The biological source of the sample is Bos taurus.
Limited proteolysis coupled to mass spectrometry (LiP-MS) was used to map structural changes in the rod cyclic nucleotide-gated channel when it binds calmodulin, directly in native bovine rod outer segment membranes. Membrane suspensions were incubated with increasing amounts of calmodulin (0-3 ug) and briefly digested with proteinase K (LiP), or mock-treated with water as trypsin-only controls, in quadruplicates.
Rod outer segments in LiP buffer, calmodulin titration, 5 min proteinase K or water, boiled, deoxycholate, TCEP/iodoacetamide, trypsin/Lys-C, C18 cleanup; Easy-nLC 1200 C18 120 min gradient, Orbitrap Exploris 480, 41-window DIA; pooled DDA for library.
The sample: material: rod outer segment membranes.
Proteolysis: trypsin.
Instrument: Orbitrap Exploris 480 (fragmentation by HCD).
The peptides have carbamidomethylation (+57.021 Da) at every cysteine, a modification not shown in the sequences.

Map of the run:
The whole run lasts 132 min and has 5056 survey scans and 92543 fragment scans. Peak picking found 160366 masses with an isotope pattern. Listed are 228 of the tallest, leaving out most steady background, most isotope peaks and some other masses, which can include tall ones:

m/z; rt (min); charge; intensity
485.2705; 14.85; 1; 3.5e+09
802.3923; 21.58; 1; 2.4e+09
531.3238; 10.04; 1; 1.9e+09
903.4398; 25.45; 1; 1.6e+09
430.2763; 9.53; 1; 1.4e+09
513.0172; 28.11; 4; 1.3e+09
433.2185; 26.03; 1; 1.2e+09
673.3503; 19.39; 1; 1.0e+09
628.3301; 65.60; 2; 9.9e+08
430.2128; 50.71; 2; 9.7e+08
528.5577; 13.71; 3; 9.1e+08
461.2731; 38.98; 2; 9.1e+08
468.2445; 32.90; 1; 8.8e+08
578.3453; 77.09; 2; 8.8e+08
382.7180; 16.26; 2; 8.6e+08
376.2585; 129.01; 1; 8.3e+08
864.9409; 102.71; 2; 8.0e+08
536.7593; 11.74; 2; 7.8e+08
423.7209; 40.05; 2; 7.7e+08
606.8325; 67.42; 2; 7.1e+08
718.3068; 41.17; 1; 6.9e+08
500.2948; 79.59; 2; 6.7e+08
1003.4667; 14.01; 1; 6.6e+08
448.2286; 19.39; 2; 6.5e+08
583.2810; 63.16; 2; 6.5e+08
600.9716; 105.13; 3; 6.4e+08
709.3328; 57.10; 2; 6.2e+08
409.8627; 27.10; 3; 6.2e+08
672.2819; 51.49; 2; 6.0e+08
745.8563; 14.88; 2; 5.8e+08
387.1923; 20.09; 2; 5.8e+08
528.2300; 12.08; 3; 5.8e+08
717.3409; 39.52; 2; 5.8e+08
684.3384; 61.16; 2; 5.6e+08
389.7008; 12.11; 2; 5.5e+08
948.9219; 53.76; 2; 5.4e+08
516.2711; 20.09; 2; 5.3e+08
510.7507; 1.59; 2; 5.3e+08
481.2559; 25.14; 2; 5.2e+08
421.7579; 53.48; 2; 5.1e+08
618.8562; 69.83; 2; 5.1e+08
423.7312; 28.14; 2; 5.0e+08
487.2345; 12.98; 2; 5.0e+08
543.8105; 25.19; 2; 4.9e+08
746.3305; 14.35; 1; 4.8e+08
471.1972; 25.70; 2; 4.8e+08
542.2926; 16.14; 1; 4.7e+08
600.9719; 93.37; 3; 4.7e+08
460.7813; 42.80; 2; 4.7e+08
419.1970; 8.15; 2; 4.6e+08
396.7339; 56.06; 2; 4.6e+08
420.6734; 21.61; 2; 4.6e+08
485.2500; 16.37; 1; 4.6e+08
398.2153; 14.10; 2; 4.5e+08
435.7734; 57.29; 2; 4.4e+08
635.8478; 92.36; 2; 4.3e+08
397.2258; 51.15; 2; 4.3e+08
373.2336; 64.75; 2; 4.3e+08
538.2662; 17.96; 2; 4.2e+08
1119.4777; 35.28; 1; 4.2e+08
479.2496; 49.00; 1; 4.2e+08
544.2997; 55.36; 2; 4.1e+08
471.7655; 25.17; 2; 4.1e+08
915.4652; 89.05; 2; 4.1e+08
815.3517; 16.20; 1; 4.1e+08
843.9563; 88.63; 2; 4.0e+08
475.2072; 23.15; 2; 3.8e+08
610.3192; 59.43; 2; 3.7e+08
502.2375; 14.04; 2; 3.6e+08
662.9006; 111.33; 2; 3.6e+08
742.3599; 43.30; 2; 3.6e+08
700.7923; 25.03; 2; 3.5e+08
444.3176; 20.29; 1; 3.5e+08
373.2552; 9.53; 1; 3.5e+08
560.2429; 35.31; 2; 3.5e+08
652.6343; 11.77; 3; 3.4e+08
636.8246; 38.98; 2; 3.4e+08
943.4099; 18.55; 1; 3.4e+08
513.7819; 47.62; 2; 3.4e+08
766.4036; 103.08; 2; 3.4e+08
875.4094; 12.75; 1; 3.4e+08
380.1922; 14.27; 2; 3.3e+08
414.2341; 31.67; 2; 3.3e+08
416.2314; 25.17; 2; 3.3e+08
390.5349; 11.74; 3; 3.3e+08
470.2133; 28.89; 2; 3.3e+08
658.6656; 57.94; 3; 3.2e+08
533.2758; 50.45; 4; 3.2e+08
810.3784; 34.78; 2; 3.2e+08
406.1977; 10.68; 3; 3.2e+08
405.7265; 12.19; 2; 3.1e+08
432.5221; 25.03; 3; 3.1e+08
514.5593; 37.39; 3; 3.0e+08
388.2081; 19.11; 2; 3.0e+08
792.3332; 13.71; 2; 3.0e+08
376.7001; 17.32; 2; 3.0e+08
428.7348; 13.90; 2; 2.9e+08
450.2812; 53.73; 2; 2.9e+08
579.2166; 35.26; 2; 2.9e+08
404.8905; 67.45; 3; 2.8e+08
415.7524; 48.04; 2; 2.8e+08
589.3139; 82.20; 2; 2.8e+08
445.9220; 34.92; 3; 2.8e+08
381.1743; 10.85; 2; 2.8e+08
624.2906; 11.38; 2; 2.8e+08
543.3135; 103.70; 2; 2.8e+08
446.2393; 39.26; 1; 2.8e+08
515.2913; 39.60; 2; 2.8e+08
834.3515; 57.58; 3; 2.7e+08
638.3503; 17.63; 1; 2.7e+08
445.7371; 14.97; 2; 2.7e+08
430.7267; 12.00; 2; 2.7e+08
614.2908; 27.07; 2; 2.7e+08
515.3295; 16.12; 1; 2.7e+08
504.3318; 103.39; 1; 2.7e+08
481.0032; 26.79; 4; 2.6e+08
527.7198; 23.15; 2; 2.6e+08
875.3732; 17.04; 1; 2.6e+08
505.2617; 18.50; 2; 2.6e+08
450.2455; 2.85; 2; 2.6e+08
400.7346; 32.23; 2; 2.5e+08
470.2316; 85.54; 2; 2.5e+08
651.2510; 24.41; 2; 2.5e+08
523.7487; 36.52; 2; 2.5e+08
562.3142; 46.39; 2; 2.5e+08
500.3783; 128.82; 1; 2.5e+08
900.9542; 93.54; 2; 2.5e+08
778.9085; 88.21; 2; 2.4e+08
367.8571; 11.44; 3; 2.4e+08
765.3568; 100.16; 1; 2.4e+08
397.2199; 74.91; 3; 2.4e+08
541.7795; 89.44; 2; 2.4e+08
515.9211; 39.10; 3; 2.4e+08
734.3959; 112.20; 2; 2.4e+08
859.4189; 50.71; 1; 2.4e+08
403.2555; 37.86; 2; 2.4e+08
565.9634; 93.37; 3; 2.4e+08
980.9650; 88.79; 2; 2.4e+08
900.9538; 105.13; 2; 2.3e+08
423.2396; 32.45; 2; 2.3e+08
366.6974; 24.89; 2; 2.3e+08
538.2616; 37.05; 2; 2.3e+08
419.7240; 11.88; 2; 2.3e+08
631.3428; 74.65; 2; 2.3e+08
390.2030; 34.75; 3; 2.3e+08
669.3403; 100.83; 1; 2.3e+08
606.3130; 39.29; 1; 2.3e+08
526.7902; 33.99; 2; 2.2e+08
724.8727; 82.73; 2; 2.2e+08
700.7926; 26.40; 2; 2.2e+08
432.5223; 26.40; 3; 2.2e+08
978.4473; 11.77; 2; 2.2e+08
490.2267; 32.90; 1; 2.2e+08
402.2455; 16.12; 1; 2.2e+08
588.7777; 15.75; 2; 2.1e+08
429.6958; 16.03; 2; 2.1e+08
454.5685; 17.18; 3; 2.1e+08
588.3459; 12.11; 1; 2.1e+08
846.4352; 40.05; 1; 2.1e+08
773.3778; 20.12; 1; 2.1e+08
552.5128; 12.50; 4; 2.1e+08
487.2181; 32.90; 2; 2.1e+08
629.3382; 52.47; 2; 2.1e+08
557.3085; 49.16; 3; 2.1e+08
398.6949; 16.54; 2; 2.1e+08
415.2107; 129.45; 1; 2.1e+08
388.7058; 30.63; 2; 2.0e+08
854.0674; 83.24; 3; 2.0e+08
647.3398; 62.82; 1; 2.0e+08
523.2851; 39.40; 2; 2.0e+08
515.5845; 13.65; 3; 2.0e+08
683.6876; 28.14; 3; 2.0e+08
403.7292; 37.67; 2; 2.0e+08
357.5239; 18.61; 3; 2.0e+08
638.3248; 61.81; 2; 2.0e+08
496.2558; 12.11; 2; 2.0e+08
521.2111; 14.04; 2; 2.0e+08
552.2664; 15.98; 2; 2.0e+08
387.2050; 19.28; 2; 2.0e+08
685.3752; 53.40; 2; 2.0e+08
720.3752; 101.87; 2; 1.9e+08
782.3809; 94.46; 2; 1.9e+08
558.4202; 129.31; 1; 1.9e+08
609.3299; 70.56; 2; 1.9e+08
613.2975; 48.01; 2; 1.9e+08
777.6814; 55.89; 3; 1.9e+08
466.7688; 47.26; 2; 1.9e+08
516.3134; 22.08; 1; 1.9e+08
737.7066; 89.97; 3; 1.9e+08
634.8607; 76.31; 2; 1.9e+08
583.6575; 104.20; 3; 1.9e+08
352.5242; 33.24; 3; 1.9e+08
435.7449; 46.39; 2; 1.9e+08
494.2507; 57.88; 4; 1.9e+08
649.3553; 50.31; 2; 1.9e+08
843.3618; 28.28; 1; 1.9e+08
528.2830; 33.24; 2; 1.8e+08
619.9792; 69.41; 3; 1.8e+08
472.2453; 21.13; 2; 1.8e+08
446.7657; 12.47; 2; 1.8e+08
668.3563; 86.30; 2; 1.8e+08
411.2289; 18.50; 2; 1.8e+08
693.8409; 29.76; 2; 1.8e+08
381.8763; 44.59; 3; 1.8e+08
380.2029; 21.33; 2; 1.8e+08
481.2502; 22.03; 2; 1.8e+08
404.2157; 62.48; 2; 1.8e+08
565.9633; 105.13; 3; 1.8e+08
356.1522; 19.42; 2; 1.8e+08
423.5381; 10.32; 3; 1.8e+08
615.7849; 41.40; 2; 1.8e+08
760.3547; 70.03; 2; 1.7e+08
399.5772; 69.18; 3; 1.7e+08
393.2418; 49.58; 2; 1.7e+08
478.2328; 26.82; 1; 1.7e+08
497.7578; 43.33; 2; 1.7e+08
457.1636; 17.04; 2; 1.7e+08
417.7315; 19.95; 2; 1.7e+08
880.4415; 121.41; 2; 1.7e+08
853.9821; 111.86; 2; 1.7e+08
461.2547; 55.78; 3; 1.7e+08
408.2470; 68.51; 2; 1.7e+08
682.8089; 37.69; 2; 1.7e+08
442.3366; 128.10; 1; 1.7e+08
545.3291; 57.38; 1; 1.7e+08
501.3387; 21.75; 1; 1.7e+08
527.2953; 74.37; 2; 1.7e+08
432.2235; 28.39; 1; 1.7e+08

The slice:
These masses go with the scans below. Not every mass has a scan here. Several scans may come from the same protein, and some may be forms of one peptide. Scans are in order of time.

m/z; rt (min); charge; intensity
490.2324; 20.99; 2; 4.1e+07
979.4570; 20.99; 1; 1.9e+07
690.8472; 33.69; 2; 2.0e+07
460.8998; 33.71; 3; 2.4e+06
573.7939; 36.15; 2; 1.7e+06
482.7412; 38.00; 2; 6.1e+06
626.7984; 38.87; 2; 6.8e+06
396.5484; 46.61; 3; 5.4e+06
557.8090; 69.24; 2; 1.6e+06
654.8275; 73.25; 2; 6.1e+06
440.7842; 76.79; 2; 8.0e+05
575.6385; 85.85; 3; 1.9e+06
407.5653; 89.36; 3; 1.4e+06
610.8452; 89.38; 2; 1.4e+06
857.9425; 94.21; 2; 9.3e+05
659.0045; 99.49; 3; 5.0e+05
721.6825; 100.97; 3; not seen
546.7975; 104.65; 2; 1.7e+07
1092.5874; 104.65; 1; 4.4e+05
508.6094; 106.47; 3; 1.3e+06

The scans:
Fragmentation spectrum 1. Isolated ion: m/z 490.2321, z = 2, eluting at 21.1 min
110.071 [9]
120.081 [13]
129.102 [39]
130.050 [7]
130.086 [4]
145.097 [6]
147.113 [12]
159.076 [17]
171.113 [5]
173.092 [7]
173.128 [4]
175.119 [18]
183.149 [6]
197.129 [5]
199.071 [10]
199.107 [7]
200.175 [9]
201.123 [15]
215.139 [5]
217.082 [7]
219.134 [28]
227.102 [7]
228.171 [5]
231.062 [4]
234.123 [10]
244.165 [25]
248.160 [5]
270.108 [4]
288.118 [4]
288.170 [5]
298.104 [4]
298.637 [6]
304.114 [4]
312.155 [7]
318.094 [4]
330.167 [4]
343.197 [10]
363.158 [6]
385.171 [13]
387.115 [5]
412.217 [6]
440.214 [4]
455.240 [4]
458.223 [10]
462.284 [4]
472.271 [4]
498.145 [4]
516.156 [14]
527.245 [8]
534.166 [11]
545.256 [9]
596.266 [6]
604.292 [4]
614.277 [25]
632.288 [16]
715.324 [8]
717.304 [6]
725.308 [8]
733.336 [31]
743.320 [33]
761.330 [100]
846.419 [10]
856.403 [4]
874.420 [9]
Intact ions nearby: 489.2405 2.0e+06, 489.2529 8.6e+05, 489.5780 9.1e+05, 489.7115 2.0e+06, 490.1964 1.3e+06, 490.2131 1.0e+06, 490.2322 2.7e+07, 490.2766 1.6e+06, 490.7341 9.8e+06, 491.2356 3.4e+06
Possible sequences: {"KVDDSSELS": "very high, 99%"}
From: Long-wave-sensitive opsin 1 (OPN1LW, Q9BGI7)
Fragment matches:
* 199.071 = int SE-H2O
* 200.175 = a2
* 201.123 = y2-H2O
* 217.082 = int SE
* 219.134 = y2
* 228.171 = b2
* 231.062 = int DD
* 304.114 = int SSE
* 318.094 = int DDS
* 330.167 = y3-H2O
* 343.197 = b3
* 440.214 = b4-H2O
* 458.223 = b4
* 527.245 = b5-H2O
* 545.256 = b5
* 604.292 = a6
* 614.277 = b6-H2O
* 632.288 = b6
* 733.336 = a7
* 743.320 = b7-H2O
* 761.330 = b7
* 846.419 = a8
* 856.403 = b8-H2O
* 874.420 = b8

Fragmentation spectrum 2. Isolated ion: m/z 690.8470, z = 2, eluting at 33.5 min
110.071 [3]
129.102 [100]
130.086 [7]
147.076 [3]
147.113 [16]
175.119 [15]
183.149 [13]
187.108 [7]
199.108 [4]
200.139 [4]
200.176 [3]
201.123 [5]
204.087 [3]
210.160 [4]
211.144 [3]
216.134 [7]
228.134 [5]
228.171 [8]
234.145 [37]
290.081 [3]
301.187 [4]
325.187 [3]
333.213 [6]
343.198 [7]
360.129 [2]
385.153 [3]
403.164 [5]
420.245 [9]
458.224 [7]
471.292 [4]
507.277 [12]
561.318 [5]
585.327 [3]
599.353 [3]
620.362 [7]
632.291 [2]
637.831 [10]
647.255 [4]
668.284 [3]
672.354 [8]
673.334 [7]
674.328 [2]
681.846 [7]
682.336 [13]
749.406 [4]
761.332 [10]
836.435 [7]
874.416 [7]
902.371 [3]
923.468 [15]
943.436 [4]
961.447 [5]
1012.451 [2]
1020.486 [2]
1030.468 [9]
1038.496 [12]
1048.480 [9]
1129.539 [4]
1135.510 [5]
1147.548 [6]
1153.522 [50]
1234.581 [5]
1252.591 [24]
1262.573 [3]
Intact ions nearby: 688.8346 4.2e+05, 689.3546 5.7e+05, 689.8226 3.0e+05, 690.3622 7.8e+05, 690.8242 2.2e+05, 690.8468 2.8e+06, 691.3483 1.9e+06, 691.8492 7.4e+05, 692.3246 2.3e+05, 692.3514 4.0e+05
Compared with scan 1, the neutral mass is about 401.23 Da heavier. Recurring here: scan 1's b2, b3, b4, b6, b7 and b8. Moved by the same mass: scan 1's y2 to 620.362 (y6 here).
Possible sequences: {"KVDDSSELSSVSK": "very high, 99%"}
From: Long-wave-sensitive opsin 1 (OPN1LW, Q9BGI7)
Fragment matches:
* 129.102 = y1-H2O
* 130.086 = y1-NH3
* 147.113 = y1
* 187.108 = int SV
* 200.176 = a2
* 201.123 = int LS
* 210.160 = b2-H2O
* 211.144 = b2-NH3
* 216.134 = y2-H2O
* 228.171 = b2
* 234.145 = y2
* 325.187 = b3-H2O
* 333.213 = y3
* 343.198 = b3
* 420.245 = y4
* 458.224 = b4
* 507.277 = y5
* 620.362 = y6
* 632.291 = b6
* 681.846 = precursor-H2O^2+
* 682.336 = precursor-NH3^2+
* 749.406 = y7
* 761.332 = b7
* 836.435 = y8
* 874.416 = b8
* 923.468 = y9
* 943.436 = b9-H2O
* 961.447 = b9
* 1020.486 = y10-H2O
* 1030.468 = b10-H2O
* 1038.496 = y10
* 1048.480 = b10
* 1129.539 = b11-H2O
* 1135.510 = y11-H2O
* 1147.548 = b11
* 1153.522 = y11
* 1234.581 = b12
* 1252.591 = y12

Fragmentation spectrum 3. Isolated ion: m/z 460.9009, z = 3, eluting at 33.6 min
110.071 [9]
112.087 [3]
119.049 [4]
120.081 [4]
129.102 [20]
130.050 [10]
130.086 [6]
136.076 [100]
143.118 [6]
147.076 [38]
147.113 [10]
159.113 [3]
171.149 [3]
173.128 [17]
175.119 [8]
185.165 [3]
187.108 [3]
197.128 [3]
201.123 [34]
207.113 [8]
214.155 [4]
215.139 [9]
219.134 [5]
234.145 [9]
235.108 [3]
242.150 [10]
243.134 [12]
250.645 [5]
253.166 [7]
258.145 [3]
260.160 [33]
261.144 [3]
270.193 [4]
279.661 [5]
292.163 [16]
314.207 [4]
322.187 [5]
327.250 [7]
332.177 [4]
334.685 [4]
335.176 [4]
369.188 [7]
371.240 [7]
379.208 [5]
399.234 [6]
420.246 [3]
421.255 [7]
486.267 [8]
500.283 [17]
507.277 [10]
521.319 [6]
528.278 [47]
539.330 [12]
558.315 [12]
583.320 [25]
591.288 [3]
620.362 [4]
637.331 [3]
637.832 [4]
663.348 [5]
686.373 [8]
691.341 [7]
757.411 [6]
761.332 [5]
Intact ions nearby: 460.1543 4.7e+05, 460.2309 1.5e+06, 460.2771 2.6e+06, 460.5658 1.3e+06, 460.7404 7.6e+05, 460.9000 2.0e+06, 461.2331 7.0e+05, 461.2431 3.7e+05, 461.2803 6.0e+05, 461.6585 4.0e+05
Same neutral mass as scan 2, in a different charge state and at about the same time. Shared peaks include that scan's b7, y1, y2, y4, y5 and y6.
Possible sequences: {"KVDDSSELSSVSK": "high, 90%"}
From: Long-wave-sensitive opsin 1 (OPN1LW, Q9BGI7)
Fragment matches:
* 129.102 = y1-H2O
* 130.086 = y1-NH3
* 147.113 = y1
* 234.145 = y2
* 420.246 = y4
* 507.277 = y5
* 620.362 = y6
* 761.332 = b7

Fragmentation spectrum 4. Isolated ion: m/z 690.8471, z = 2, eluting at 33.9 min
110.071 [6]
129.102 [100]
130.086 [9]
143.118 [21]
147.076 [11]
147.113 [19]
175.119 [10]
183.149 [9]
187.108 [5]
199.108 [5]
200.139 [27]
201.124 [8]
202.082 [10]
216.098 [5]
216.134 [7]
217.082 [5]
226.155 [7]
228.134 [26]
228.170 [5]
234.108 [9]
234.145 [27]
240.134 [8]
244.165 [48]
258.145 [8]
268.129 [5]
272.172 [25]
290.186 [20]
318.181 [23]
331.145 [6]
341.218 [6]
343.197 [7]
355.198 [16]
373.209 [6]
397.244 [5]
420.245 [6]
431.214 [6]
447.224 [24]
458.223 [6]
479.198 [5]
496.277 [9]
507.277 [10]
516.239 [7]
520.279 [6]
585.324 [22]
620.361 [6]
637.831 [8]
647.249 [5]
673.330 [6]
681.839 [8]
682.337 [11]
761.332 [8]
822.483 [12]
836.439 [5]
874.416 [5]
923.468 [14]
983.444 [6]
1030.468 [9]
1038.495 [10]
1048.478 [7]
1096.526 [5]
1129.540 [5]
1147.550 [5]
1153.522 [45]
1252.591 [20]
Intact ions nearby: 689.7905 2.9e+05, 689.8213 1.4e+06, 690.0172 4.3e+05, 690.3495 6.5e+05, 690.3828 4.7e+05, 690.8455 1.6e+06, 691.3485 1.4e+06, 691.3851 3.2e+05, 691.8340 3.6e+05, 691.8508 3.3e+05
Same precursor as scan 2 and at about the same time. Recurring here: that scan's y4, y5, y6, y8, y9, y10, y11 and y12.
Possible sequences: {"KVDDSSELSSVSK": "very high, 99%"}
From: Long-wave-sensitive opsin 1 (OPN1LW, Q9BGI7)
Fragment matches:
* 129.102 = y1-H2O
* 130.086 = y1-NH3
* 147.113 = y1
* 216.134 = y2-H2O
* 228.170 = b2
* 234.145 = y2
* 343.197 = b3
* 420.245 = y4
* 458.223 = b4
* 507.277 = y5
* 620.361 = y6
* 681.839 = precursor-H2O^2+
* 682.337 = precursor-NH3^2+
* 761.332 = b7
* 836.439 = y8
* 874.416 = b8
* 923.468 = y9
* 1030.468 = b10-H2O
* 1038.495 = y10
* 1048.478 = b10
* 1129.540 = b11-H2O
* 1147.550 = b11
* 1153.522 = y11
* 1252.591 = y12

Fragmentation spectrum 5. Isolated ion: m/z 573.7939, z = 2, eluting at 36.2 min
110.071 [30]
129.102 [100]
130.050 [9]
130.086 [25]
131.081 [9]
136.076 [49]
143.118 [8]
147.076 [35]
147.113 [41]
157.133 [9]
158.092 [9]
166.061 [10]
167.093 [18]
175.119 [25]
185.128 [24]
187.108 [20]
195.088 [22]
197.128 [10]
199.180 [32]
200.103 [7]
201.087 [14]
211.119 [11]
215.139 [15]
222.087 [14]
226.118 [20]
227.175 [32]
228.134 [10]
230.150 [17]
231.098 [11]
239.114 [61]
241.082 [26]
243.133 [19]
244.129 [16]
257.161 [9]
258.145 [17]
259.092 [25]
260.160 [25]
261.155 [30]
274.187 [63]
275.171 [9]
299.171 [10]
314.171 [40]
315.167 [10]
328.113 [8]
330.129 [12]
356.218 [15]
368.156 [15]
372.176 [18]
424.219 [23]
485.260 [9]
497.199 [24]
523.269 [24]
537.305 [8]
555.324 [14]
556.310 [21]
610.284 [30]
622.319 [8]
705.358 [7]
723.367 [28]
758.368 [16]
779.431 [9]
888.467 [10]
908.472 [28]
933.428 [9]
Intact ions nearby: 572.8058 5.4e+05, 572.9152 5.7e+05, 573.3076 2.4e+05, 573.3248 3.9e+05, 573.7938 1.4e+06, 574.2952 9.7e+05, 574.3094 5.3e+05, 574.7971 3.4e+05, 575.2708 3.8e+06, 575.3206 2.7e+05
Possible sequences: {"THEELLYNK": "very high, 99%"}
From: NADH dehydrogenase [ubiquinone] iron-sulfur protein 8, mitochondrial (NDUFS8, P42028)
Fragment matches:
* 110.071 = Imm-H
* 129.102 = y1-H2O
* 130.086 = y1-NH3
* 136.076 = Imm-Y
* 147.113 = y1
* 211.119 = a2
* 239.114 = b2
* 244.129 = y2-NH3
* 261.155 = y2
* 356.218 = int ELL
* 368.156 = b3
* 372.176 = int EEL
* 424.219 = y3
* 485.260 = int EELL
* 497.199 = b4
* 523.269 = y8^2+
* 537.305 = y4
* 610.284 = b5
* 705.358 = b6-H2O
* 723.367 = b6
* 779.431 = y6
* 908.472 = y7

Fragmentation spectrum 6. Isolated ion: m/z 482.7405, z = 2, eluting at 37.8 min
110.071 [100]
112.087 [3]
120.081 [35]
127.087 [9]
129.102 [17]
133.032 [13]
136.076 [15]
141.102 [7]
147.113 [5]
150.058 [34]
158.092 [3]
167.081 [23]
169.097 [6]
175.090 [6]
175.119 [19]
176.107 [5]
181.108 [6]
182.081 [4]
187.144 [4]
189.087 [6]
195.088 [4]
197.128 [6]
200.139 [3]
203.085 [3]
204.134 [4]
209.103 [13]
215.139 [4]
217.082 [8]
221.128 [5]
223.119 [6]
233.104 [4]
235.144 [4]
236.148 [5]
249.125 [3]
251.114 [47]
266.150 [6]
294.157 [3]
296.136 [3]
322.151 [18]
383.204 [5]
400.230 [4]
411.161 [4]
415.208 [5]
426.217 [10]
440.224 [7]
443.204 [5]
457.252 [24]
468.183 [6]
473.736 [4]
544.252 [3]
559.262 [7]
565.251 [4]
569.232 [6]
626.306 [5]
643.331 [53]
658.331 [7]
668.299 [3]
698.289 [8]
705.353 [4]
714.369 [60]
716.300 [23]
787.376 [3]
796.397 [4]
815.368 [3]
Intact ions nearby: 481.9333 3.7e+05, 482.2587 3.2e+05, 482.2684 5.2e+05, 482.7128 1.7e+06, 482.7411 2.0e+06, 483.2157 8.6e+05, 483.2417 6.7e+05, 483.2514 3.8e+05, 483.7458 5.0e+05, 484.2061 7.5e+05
Possible sequences: {"[+42.0106]-AHAWGPQR": "very high, 99%"}
From: Long-wave-sensitive opsin 1 (OPN1LW, Q9BGI7)
Fragment matches:
* 110.071 = Imm-H
* 112.087 = Imm-R-NH3
* 158.092 = y1-NH3
* 175.119 = y1
* 181.108 = int HA-CO
* 209.103 = int HA
* 223.119 = a2
* 233.104 = b2-H2O
* 251.114 = b2
* 294.157 = a3
* 322.151 = b3
* 383.204 = y3-NH3
* 400.230 = y3
* 426.217 = y7^2+
* 440.224 = y4-NH3
* 457.252 = y4
* 473.736 = precursor-H2O^2+
* 565.251 = b5
* 626.306 = y5-NH3
* 643.331 = y5
* 714.369 = y6

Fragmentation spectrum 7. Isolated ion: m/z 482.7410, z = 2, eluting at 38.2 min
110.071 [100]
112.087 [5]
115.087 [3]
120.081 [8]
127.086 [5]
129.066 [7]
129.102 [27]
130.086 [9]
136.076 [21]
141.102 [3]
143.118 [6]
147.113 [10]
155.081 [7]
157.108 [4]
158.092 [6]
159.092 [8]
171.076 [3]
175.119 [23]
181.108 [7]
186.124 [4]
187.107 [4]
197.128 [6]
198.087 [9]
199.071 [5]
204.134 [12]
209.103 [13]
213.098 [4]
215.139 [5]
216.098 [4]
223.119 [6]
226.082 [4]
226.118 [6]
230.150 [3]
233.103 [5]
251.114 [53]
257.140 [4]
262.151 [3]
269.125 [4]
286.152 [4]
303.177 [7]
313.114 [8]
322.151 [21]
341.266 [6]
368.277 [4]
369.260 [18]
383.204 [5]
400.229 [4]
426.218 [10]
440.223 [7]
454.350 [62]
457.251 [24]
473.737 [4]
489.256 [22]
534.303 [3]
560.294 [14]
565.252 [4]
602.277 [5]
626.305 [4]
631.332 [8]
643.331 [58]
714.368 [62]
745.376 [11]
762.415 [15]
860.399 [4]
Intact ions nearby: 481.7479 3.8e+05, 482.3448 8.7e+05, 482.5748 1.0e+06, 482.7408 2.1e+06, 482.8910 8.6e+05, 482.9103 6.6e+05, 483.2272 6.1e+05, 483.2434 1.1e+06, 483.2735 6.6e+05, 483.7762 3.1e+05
The same precursor as scan 6 and at about the same time. The peaks in common include scan 6's b3, b5, y1, y3, y4, y5, y6 and y7^2+.
Possible sequences: {"[+42.0106]-AHAWGPQR": "very high, 99%"}
From: Long-wave-sensitive opsin 1 (OPN1LW, Q9BGI7)
Fragment matches:
* 110.071 = Imm-H
* 112.087 = Imm-R-NH3
* 127.086 = int GP-CO
* 155.081 = int GP
* 157.108 = y1-H2O
* 158.092 = y1-NH3
* 159.092 = Imm-W
* 175.119 = y1
* 181.108 = int HA-CO
* 209.103 = int HA
* 223.119 = a2
* 226.118 = int PQ
* 233.103 = b2-H2O
* 251.114 = b2
* 286.152 = y2-NH3
* 303.177 = y2
* 322.151 = b3
* 383.204 = y3-NH3
* 400.229 = y3
* 426.218 = y7^2+
* 440.223 = y4-NH3
* 457.251 = y4
* 473.737 = precursor-H2O^2+
* 565.252 = b5
* 626.305 = y5-NH3
* 643.331 = y5
* 714.368 = y6

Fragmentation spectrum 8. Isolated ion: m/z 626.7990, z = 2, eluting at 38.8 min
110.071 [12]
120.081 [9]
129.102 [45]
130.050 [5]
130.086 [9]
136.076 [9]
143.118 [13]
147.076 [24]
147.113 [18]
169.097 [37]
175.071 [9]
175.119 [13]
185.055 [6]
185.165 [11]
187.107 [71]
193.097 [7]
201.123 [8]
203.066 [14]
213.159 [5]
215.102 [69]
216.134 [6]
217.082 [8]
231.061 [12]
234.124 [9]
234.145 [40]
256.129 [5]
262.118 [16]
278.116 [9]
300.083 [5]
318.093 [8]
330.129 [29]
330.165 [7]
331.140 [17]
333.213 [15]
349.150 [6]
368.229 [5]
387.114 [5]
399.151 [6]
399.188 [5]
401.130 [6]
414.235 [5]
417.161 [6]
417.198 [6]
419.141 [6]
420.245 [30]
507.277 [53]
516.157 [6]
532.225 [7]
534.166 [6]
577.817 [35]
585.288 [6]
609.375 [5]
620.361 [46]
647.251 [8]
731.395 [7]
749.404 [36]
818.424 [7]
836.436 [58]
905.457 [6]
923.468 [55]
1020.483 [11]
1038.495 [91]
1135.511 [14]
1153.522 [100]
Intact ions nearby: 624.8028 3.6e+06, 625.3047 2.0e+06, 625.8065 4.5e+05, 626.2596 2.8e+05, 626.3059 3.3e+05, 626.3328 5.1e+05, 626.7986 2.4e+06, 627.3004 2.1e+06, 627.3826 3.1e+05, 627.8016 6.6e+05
Against scan 2, this peptide measures about 128.10 Da lighter. Recurring here: that scan's y4, y5, y6, y7, y8, y9, y10 and y11. Moved by the same mass: that scan's b3 to 215.102 (b2 here), b4 to 330.129 (b3 here).
Possible sequences: {"VDDSSELSSVSK": "very high, 99%"}
From: Long-wave-sensitive opsin 1 (OPN1LW, Q9BGI7)
Fragment matches:
* 129.102 = y1-H2O
* 130.086 = y1-NH3
* 147.076 = int SS-CO
* 147.113 = y1
* 175.071 = int SS
* 185.055 = int DS-H2O
* 187.107 = a2
* 201.123 = int LS
* 203.066 = int DS
* 215.102 = b2
* 216.134 = y2-H2O
* 217.082 = int SE
* 231.061 = int DD
* 234.145 = y2
* 300.083 = int DDS-H2O
* 318.093 = int DDS
* 330.129 = b3
* 330.165 = int SEL
* 333.213 = y3
* 399.151 = b4-H2O
* 417.161 = b4
* 417.198 = int SSEL
* 419.141 = int DSSE
* 420.245 = y4
* 507.277 = y5
* 620.361 = y6
* 731.395 = y7-H2O
* 749.404 = y7
* 818.424 = y8-H2O
* 836.436 = y8
* 905.457 = y9-H2O
* 923.468 = y9
* 1020.483 = y10-H2O
* 1038.495 = y10
* 1135.511 = y11-H2O
* 1153.522 = y11

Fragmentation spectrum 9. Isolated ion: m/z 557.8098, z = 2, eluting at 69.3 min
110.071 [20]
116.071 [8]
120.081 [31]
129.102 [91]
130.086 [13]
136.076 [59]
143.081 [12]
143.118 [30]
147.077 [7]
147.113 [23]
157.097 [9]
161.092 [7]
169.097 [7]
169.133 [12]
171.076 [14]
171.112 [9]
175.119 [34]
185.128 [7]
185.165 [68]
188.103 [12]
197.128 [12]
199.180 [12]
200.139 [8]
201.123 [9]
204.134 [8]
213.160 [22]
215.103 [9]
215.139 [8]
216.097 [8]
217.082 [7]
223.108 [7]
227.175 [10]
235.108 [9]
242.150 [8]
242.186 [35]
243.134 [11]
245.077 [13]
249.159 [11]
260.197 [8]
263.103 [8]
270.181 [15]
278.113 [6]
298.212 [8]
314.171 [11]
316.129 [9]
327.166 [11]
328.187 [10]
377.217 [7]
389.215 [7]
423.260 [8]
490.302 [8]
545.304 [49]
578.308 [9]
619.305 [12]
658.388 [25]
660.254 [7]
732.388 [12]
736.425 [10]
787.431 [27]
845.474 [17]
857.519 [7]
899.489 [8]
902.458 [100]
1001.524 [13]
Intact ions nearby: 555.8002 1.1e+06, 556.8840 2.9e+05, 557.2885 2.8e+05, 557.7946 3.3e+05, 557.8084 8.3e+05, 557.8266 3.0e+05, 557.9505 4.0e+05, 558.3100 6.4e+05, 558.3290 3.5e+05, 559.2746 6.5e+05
Possible sequences: {"LVDELGVVDR": "very high, 99%"}
From: Mitofusin 2 (MFN2, A0AAF6DM48)
Fragment matches:
* 175.119 = y1
* 185.165 = a2
* 213.160 = b2
* 270.181 = int LGV
* 314.171 = int VVD
* 328.187 = b3
* 389.215 = y3
* 545.304 = y5
* 658.388 = y6
* 787.431 = y7
* 902.458 = y8
* 1001.524 = y9

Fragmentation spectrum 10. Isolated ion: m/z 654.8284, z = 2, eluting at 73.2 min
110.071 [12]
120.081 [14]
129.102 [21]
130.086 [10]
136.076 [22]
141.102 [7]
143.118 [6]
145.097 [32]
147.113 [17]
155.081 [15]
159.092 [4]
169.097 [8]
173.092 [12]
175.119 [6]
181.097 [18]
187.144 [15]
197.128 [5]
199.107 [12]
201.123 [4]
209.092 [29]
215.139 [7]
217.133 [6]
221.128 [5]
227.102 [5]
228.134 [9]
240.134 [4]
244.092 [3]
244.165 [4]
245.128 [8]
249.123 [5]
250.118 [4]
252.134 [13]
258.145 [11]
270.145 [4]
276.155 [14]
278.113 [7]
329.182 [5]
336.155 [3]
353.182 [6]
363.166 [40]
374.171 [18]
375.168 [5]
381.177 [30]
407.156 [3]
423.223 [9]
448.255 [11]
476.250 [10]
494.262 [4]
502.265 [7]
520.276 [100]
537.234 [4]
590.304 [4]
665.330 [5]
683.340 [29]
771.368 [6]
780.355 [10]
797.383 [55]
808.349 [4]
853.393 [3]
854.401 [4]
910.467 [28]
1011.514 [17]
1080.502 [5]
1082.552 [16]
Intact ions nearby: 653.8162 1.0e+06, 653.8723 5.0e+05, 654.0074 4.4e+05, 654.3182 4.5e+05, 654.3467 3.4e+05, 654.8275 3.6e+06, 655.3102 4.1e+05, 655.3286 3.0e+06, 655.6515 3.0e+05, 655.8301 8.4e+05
Possible sequences: {"EPATINYPFEK": "very high, 99%"}
From: NADH dehydrogenase [ubiquinone] iron-sulfur protein 8, mitochondrial (NDUFS8, P42028)
Fragment matches:
* 120.081 = Imm-F
* 129.102 = y1-H2O
* 130.086 = y1-NH3
* 136.076 = Imm-Y
* 141.102 = int PA-CO
* 145.097 = int AT-CO
* 147.113 = y1
* 155.081 = int AT-H2O
* 169.097 = int PA
* 173.092 = int AT
* 187.144 = int TI-CO
* 197.128 = int TI-H2O
* 199.107 = a2
* 209.092 = b2-H2O
* 215.139 = int TI
* 217.133 = int PF-CO
* 227.102 = b2
* 228.134 = int IN
* 245.128 = int PF
* 250.118 = int NY-CO
* 258.145 = y2-H2O
* 270.145 = a3
* 276.155 = y2
* 278.113 = int NY
* 329.182 = int TIN
* 374.171 = int PFE
* 375.168 = int NYP
* 381.177 = b4-H2O
* 423.223 = y3
* 494.262 = b5-H2O
* 502.265 = y4-H2O
* 520.276 = y4
* 537.234 = int YPFE
* 590.304 = y10^2+
* 665.330 = y5-H2O
* 683.340 = y5
* 771.368 = b7-H2O
* 780.355 = y6-NH3
* 797.383 = y6
* 910.467 = y7
* 1011.514 = y8
* 1082.552 = y9

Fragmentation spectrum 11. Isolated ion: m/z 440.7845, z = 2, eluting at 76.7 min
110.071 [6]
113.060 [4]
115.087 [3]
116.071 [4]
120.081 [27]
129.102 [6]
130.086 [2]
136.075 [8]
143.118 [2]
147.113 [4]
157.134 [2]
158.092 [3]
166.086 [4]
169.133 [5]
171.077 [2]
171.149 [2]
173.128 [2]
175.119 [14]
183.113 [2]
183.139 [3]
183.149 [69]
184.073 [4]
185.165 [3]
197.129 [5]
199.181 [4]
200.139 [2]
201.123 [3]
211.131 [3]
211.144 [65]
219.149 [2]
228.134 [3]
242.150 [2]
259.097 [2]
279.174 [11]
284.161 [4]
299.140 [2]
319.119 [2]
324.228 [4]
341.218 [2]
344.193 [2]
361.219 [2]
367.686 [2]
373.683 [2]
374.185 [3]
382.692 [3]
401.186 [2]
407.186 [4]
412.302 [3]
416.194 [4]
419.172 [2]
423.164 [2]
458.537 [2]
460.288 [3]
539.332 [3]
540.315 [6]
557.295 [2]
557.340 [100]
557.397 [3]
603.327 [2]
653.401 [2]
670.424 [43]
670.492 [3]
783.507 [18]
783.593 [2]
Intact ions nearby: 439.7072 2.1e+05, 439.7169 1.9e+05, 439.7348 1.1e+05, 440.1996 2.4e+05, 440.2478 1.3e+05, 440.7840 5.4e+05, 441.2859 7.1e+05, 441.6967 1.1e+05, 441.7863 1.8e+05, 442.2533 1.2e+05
Possible sequences: {"PLLPVSVR": "very high, 99%"}
From: Mitofusin 2 (MFN2, A0AAF6DM48)
Fragment matches:
* 158.092 = y1-NH3
* 169.133 = int PV-CO
* 175.119 = y1
* 183.149 = a2
* 197.129 = int PV
* 211.144 = b2
* 279.174 = y5^2+
* 284.161 = int PVS
* 324.228 = b3
* 344.193 = y3-NH3
* 361.219 = y3
* 460.288 = y4
* 539.332 = y5-H2O
* 540.315 = y5-NH3
* 557.340 = y5
* 653.401 = y6-NH3
* 670.424 = y6
* 783.507 = y7

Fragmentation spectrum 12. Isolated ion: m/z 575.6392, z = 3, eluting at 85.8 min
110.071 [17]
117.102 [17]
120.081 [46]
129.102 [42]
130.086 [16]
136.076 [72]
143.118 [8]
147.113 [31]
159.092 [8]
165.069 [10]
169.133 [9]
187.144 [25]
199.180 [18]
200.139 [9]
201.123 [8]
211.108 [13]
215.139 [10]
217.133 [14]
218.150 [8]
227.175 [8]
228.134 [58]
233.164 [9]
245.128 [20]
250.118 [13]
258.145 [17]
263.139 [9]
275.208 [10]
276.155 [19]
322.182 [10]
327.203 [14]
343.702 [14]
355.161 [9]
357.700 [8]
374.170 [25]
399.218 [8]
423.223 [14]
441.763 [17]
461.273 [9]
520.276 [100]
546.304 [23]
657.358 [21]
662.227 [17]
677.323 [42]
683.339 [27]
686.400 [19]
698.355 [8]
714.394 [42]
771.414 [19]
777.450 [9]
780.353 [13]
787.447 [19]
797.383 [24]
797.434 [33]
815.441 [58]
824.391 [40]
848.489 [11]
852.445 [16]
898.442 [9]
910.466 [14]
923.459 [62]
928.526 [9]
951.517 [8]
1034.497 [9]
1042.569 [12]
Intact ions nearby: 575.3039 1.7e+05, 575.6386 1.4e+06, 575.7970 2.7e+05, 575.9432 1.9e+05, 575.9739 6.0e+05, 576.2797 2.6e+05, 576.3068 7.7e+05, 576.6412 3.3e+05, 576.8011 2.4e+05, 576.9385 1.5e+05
Against scan 10, this peptide measures about 416.25 Da heavier. The peaks in common include scan 10's y1, y2, y3, y4, y5, y6 and y7.
Possible sequences: {"LFREPATINYPFEK": "very high, 99%"}
From: NADH dehydrogenase [ubiquinone] iron-sulfur protein 8, mitochondrial (NDUFS8, P42028)
Fragment matches:
* 120.081 = Imm-F
* 129.102 = y1-H2O
* 130.086 = y1-NH3
* 136.076 = Imm-Y
* 147.113 = y1
* 187.144 = int TI-CO
* 200.139 = int IN-CO
* 215.139 = int TI
* 217.133 = int PF-CO
* 228.134 = int IN
* 233.164 = a2
* 245.128 = int PF
* 258.145 = y2-H2O
* 276.155 = y2
* 322.182 = b5^2+
* 357.700 = b6^2+
* 374.170 = int PFE
* 399.218 = b7-H2O^2+
* 423.223 = y3
* 520.276 = y4
* 546.304 = b4
* 683.339 = y5
* 686.400 = a6
* 714.394 = b6
* 780.353 = y6-NH3
* 787.447 = a7
* 797.383 = y6
* 797.434 = b7-H2O
* 815.441 = b7
* 910.466 = y7
* 928.526 = b8
* 1042.569 = b9

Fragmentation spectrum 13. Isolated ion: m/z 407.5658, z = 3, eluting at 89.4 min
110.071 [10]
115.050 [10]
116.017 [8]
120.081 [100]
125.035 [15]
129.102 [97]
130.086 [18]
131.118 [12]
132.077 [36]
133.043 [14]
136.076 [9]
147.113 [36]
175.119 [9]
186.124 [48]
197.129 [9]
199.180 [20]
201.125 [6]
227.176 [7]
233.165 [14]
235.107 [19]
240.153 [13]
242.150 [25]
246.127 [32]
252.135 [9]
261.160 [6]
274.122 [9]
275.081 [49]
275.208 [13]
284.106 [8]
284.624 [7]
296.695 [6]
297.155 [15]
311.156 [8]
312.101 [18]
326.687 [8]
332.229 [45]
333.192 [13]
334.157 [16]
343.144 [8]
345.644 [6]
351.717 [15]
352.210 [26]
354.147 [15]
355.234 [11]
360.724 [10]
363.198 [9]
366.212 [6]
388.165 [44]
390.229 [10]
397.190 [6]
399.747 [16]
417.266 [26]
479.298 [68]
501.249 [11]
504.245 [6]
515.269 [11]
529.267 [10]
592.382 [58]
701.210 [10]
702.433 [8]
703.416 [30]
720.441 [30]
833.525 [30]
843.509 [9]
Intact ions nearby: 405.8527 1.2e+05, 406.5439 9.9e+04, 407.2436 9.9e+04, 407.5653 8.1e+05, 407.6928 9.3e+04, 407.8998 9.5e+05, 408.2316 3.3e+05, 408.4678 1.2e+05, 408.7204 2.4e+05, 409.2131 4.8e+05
Possible sequences: {"NCILQLFGKK": "very high, 99%"}
From: Long-wave-sensitive opsin 1 (OPN1LW, Q9BGI7)
Fragment matches:
* 120.081 = Imm-F
* 129.102 = y1-H2O
* 130.086 = y1-NH3
* 133.043 = Imm-C(cam)
* 147.113 = y1
* 186.124 = int GK
* 199.180 = int IL-CO
* 227.176 = int IL
* 233.165 = int LF-CO
* 240.153 = y4^2+
* 242.150 = int LQ
* 246.127 = int CI-CO
* 261.160 = int LF
* 274.122 = int CI
* 275.081 = b2
* 275.208 = y2
* 296.695 = y5^2+
* 332.229 = y3
* 333.192 = int FGK
* 352.210 = y6-NH3^2+
* 355.234 = int ILQ
* 360.724 = y6^2+
* 388.165 = b3
* 417.266 = y7^2+
* 479.298 = y4
* 501.249 = b4
* 515.269 = int CILQ
* 592.382 = y5
* 703.416 = y6-NH3
* 720.441 = y6
* 833.525 = y7

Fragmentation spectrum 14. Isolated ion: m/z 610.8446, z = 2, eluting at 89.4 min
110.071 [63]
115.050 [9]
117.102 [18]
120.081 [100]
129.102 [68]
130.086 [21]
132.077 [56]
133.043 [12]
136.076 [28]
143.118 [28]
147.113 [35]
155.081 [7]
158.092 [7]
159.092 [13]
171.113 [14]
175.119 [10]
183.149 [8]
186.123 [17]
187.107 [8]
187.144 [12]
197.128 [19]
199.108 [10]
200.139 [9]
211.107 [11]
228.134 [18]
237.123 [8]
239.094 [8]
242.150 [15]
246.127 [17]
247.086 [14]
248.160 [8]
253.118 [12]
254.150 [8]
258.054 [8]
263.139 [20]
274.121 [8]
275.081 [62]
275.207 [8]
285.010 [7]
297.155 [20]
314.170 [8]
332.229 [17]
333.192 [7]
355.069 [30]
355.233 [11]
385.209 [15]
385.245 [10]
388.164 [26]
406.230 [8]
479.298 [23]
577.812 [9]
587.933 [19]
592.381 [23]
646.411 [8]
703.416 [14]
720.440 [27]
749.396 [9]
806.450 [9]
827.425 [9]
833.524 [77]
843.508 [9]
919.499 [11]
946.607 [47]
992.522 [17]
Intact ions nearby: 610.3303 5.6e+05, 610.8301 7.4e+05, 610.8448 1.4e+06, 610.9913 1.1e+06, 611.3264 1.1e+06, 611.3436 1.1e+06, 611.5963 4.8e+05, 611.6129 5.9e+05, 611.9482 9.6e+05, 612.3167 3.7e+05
The same neutral mass as scan 13, at another charge and at about the same time. Shared peaks include scan 13's b3, y1, y2, y3, y4, y5, y6 and y7.
Possible sequences: {"NCILQLFGKK": "very high, 99%"}
From: Long-wave-sensitive opsin 1 (OPN1LW, Q9BGI7)
Fragment matches:
* 120.081 = Imm-F
* 129.102 = y1-H2O
* 130.086 = y1-NH3
* 133.043 = Imm-C(cam)
* 147.113 = y1
* 247.086 = a2
* 258.054 = b2-NH3
* 275.081 = b2
* 275.207 = y2
* 332.229 = y3
* 333.192 = int FGK
* 355.233 = int ILQ
* 388.164 = b3
* 479.298 = y4
* 592.381 = y5
* 703.416 = y6-NH3
* 720.440 = y6
* 833.524 = y7
* 946.607 = y8

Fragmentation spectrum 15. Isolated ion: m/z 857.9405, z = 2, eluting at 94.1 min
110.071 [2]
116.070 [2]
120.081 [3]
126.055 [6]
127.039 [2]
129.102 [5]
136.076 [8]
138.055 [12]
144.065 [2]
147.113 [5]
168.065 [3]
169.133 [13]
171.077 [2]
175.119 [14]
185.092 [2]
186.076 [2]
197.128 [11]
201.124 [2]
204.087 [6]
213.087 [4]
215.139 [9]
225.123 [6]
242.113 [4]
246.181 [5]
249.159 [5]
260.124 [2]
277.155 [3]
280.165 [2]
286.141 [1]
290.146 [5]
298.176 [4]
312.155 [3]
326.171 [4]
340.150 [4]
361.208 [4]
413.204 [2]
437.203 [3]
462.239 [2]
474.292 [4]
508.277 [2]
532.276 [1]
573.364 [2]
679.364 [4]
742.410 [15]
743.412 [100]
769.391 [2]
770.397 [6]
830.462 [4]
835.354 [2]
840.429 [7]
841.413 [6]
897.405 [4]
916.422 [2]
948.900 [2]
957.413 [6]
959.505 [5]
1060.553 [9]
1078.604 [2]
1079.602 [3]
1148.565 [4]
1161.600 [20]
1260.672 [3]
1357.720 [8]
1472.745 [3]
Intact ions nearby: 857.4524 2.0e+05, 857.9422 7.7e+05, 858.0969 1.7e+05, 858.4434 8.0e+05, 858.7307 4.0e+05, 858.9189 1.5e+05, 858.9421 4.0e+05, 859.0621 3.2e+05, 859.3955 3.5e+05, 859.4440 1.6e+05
Possible sequences: {"ELDPVTTEEQVLDVK": "very high, 99%"}
From: Mitofusin 2 (MFN2, A0AAF6DM48)
Fragment matches:
* 129.102 = y1-H2O
* 147.113 = y1
* 215.139 = a2
* 225.123 = b2-H2O
* 246.181 = y2
* 280.165 = int PVT-H2O
* 298.176 = int PVT
* 312.155 = int DPV
* 326.171 = int LDP
* 340.150 = b3-H2O
* 361.208 = y3
* 413.204 = int DPVT
* 437.203 = b4-H2O
* 474.292 = y4
* 573.364 = y5
* 679.364 = y12^2+
* 830.462 = y7
* 959.505 = y8
* 1060.553 = y9
* 1161.600 = y10
* 1260.672 = y11
* 1357.720 = y12
* 1472.745 = y13

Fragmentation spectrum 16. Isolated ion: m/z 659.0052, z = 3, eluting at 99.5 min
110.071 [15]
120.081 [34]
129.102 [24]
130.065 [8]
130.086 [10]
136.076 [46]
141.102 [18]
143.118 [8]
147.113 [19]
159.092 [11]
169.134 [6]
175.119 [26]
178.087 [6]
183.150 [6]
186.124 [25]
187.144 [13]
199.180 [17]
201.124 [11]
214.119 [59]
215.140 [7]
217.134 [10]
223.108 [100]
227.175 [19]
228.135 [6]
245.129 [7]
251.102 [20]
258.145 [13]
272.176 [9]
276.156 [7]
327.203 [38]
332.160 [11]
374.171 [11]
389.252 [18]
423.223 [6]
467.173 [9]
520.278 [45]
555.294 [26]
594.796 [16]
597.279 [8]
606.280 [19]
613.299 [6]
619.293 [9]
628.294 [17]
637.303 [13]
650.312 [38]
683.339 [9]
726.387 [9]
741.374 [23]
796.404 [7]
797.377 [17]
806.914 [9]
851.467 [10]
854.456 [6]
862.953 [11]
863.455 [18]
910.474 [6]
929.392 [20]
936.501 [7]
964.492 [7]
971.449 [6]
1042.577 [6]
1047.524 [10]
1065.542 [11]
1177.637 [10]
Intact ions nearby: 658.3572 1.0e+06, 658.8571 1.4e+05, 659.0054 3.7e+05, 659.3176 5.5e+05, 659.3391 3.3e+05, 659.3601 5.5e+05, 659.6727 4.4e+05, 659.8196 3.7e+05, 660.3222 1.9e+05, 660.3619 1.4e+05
Relative to scan 12, this peptide measures about 250.10 Da heavier. Shared peaks include that scan's y1, y2, y3, y4, y5, y6 and y7. Moved by the same mass: that scan's b4 to 796.404 (b6 here), b6 to 964.492 (b8 here), b7 to 1065.542 (b9 here).
Possible sequences: {"SYLFREPATINYPFEK": "very high, 99%"}
From: NADH dehydrogenase [ubiquinone] iron-sulfur protein 8, mitochondrial (NDUFS8, P42028)
Fragment matches:
* 120.081 = Imm-F
* 129.102 = y1-H2O
* 130.086 = y1-NH3
* 136.076 = Imm-Y
* 147.113 = y1
* 223.108 = a2
* 251.102 = b2
* 258.145 = y2-H2O
* 276.156 = y2
* 374.171 = int PFE
* 423.223 = y3
* 520.278 = y4
* 683.339 = y5
* 796.404 = b6
* 797.377 = y6
* 862.953 = y14^2+
* 863.455 = y14^2+ isotope
* 910.474 = y7
* 936.501 = a8
* 964.492 = b8
* 1047.524 = b9-H2O
* 1065.542 = b9

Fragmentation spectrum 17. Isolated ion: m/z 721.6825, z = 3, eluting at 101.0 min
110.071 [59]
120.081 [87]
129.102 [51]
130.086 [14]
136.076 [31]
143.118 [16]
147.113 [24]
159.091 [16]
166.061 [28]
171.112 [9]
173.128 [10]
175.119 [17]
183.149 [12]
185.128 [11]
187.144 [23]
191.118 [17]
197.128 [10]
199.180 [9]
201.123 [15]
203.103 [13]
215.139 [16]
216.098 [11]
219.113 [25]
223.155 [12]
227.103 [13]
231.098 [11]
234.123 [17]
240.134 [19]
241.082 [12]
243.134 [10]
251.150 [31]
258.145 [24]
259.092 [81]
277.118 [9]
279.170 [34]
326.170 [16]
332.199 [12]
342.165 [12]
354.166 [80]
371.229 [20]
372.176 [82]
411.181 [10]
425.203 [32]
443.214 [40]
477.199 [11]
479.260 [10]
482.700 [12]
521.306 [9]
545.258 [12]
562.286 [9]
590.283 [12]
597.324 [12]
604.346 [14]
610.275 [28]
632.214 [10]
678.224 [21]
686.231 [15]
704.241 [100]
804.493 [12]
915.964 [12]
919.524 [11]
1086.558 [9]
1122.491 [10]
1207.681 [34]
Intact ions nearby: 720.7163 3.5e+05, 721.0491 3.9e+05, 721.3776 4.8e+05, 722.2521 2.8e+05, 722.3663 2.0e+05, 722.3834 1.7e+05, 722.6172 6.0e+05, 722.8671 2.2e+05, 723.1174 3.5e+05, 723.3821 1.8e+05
Possible sequences: {"IHCLEGTHEFFEAIGFQK": "high, 90%"}
From: UBX domain-containing protein 6 (UBXN6, Q2KIJ6)
Fragment matches:
* 110.071 = Imm-H
* 120.081 = Imm-F
* 129.102 = y1-H2O
* 130.086 = y1-NH3
* 147.113 = y1
* 223.155 = a2
* 240.134 = y4^2+
* 251.150 = b2
* 258.145 = y2-NH3
* 332.199 = y6^2+
* 411.181 = b3
* 479.260 = y4
* 1086.558 = y9

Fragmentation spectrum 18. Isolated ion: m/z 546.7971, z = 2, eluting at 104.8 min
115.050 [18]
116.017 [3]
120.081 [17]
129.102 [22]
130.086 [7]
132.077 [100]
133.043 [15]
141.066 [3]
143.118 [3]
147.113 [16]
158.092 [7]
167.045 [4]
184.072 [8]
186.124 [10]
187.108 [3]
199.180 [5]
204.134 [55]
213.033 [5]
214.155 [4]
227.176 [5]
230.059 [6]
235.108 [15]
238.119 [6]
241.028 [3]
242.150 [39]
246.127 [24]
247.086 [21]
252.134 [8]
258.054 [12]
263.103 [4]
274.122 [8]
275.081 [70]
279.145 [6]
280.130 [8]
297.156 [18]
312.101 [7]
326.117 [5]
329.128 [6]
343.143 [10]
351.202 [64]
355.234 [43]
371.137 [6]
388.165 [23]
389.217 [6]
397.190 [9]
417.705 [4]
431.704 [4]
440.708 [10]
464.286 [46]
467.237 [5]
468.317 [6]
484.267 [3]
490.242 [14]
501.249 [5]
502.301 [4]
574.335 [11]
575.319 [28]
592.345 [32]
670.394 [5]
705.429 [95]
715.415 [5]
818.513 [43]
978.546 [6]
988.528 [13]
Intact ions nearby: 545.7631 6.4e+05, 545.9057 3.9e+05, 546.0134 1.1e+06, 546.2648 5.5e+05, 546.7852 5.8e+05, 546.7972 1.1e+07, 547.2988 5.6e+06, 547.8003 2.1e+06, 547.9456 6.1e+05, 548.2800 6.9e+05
Relative to scan 14, the neutral mass is about 128.10 Da lighter. The peaks in common include scan 14's b2, b3 and y1. Moved by the same mass: that scan's y3 to 204.134 (y2 here), y4 to 351.202 (y3 here), y5 to 464.286 (y4 here), y6 to 592.345 (y5 here), y7 to 705.429 (y6 here).
Possible sequences: {"NCILQLFGK": "very high, 99%"}
From: Long-wave-sensitive opsin 1 (OPN1LW, Q9BGI7)
Fragment matches:
* 120.081 = Imm-F
* 129.102 = y1-H2O
* 130.086 = y1-NH3
* 133.043 = Imm-C(cam)
* 147.113 = y1
* 186.124 = y2-H2O
* 187.108 = y2-NH3
* 199.180 = int IL-CO
* 204.134 = y2
* 214.155 = int LQ-CO
* 227.176 = int IL
* 242.150 = int LQ
* 246.127 = int CI-CO
* 247.086 = a2
* 258.054 = b2-NH3
* 274.122 = int CI
* 275.081 = b2
* 351.202 = y3
* 355.234 = int ILQ
* 371.137 = b3-NH3
* 388.165 = b3
* 389.217 = int QLF
* 464.286 = y4
* 468.317 = int ILQL
* 501.249 = b4
* 502.301 = int LQLF
* 575.319 = y5-NH3
* 592.345 = y5
* 705.429 = y6
* 818.513 = y7
* 978.546 = y8

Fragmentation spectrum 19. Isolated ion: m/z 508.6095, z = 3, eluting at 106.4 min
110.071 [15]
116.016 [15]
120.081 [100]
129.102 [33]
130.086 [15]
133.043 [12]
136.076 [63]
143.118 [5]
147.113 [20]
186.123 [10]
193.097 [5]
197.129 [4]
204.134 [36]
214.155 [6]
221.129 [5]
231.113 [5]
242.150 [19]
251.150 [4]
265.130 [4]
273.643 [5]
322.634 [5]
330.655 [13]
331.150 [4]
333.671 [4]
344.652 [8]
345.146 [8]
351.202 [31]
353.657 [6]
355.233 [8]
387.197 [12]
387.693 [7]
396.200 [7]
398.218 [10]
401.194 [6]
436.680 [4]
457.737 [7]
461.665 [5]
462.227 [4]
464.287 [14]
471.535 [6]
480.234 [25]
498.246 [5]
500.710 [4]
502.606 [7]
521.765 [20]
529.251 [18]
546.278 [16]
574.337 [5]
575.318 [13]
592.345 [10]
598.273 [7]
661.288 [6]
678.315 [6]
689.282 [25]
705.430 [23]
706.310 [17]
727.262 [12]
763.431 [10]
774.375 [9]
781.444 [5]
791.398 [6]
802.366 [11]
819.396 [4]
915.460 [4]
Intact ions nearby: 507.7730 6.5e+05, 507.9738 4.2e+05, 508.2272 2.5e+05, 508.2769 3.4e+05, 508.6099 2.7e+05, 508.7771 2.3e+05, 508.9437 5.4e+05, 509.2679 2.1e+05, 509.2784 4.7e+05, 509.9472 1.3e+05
Against scan 18, the neutral mass is about 431.23 Da heavier. Shared peaks include that scan's y1, y2, y3, y4, y5 and y6. Shifted by that mass: that scan's b2 to 706.310 (b5 here), b3 to 819.396 (b6 here).
Possible sequences: {"QFRNCILQLFGK": "very high, 99%"}
From: Long-wave-sensitive opsin 1 (OPN1LW, Q9BGI7)
Fragment matches:
* 120.081 = Imm-F
* 129.102 = y1-H2O
* 130.086 = y1-NH3
* 133.043 = Imm-C(cam)
* 147.113 = y1
* 186.123 = y2-H2O
* 204.134 = y2
* 214.155 = int LQ-CO
* 242.150 = int LQ
* 265.130 = b4-NH3^2+
* 273.643 = b4^2+
* 344.652 = b5-H2O^2+
* 345.146 = b5-NH3^2+
* 351.202 = y3
* 353.657 = b5^2+
* 355.233 = int ILQ
* 401.194 = b6-H2O^2+
* 457.737 = b7-H2O^2+
* 464.287 = y4
* 502.606 = precursor-H2O^3+
* 521.765 = b8-H2O^2+
* 529.251 = b4-NH3
* 546.278 = b4
* 575.318 = y5-NH3
* 592.345 = y5
* 678.315 = a5
* 689.282 = b5-NH3
* 705.430 = y6
* 706.310 = b5
* 791.398 = a6
* 802.366 = b6-NH3
* 819.396 = b6

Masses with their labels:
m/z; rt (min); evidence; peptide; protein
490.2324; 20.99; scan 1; KVDDSSELS; OPN1LW
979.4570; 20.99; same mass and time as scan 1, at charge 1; KVDDSSELS; OPN1LW
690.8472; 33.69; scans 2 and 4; KVDDSSELSSVSK; OPN1LW
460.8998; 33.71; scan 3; KVDDSSELSSVSK; OPN1LW
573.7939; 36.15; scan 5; THEELLYNK; NDUFS8
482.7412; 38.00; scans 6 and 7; [+42.0106]-AHAWGPQR; OPN1LW
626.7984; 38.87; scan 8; VDDSSELSSVSK; OPN1LW
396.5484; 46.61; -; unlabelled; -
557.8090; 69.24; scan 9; LVDELGVVDR; MFN2
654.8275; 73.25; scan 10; EPATINYPFEK; NDUFS8
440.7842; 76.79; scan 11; PLLPVSVR; MFN2
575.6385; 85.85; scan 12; LFREPATINYPFEK; NDUFS8
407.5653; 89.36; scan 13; NCILQLFGKK; OPN1LW
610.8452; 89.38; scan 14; NCILQLFGKK; OPN1LW
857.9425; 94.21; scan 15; ELDPVTTEEQVLDVK; MFN2
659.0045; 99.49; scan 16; SYLFREPATINYPFEK; NDUFS8
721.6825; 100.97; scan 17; IHCLEGTHEFFEAIGFQK; UBXN6
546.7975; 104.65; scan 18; NCILQLFGK; OPN1LW
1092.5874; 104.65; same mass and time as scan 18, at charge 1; NCILQLFGK; OPN1LW
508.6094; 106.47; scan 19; QFRNCILQLFGK; OPN1LW

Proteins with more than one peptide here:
- Scans 1, 2, 3, 4, 6, 7, 8, 13, 14, 18 and 19: 7 peptides of Long-wave-sensitive opsin 1 (OPN1LW, Q9BGI7). These scans cover residues 2-9 and 328-352 of its 364 residues.
- Scans 5, 10, 12 and 16: 4 peptides of NADH dehydrogenase [ubiquinone] iron-sulfur protein 8, mitochondrial (NDUFS8, P42028). These scans cover residues 75-90 and 179-187 of its 212 residues.
- Scans 9, 11 and 15: 3 peptides of Mitofusin 2 (MFN2, A0AAF6DM48). These scans cover residues 65-79, 302-311 and 520-527 of its 774 residues.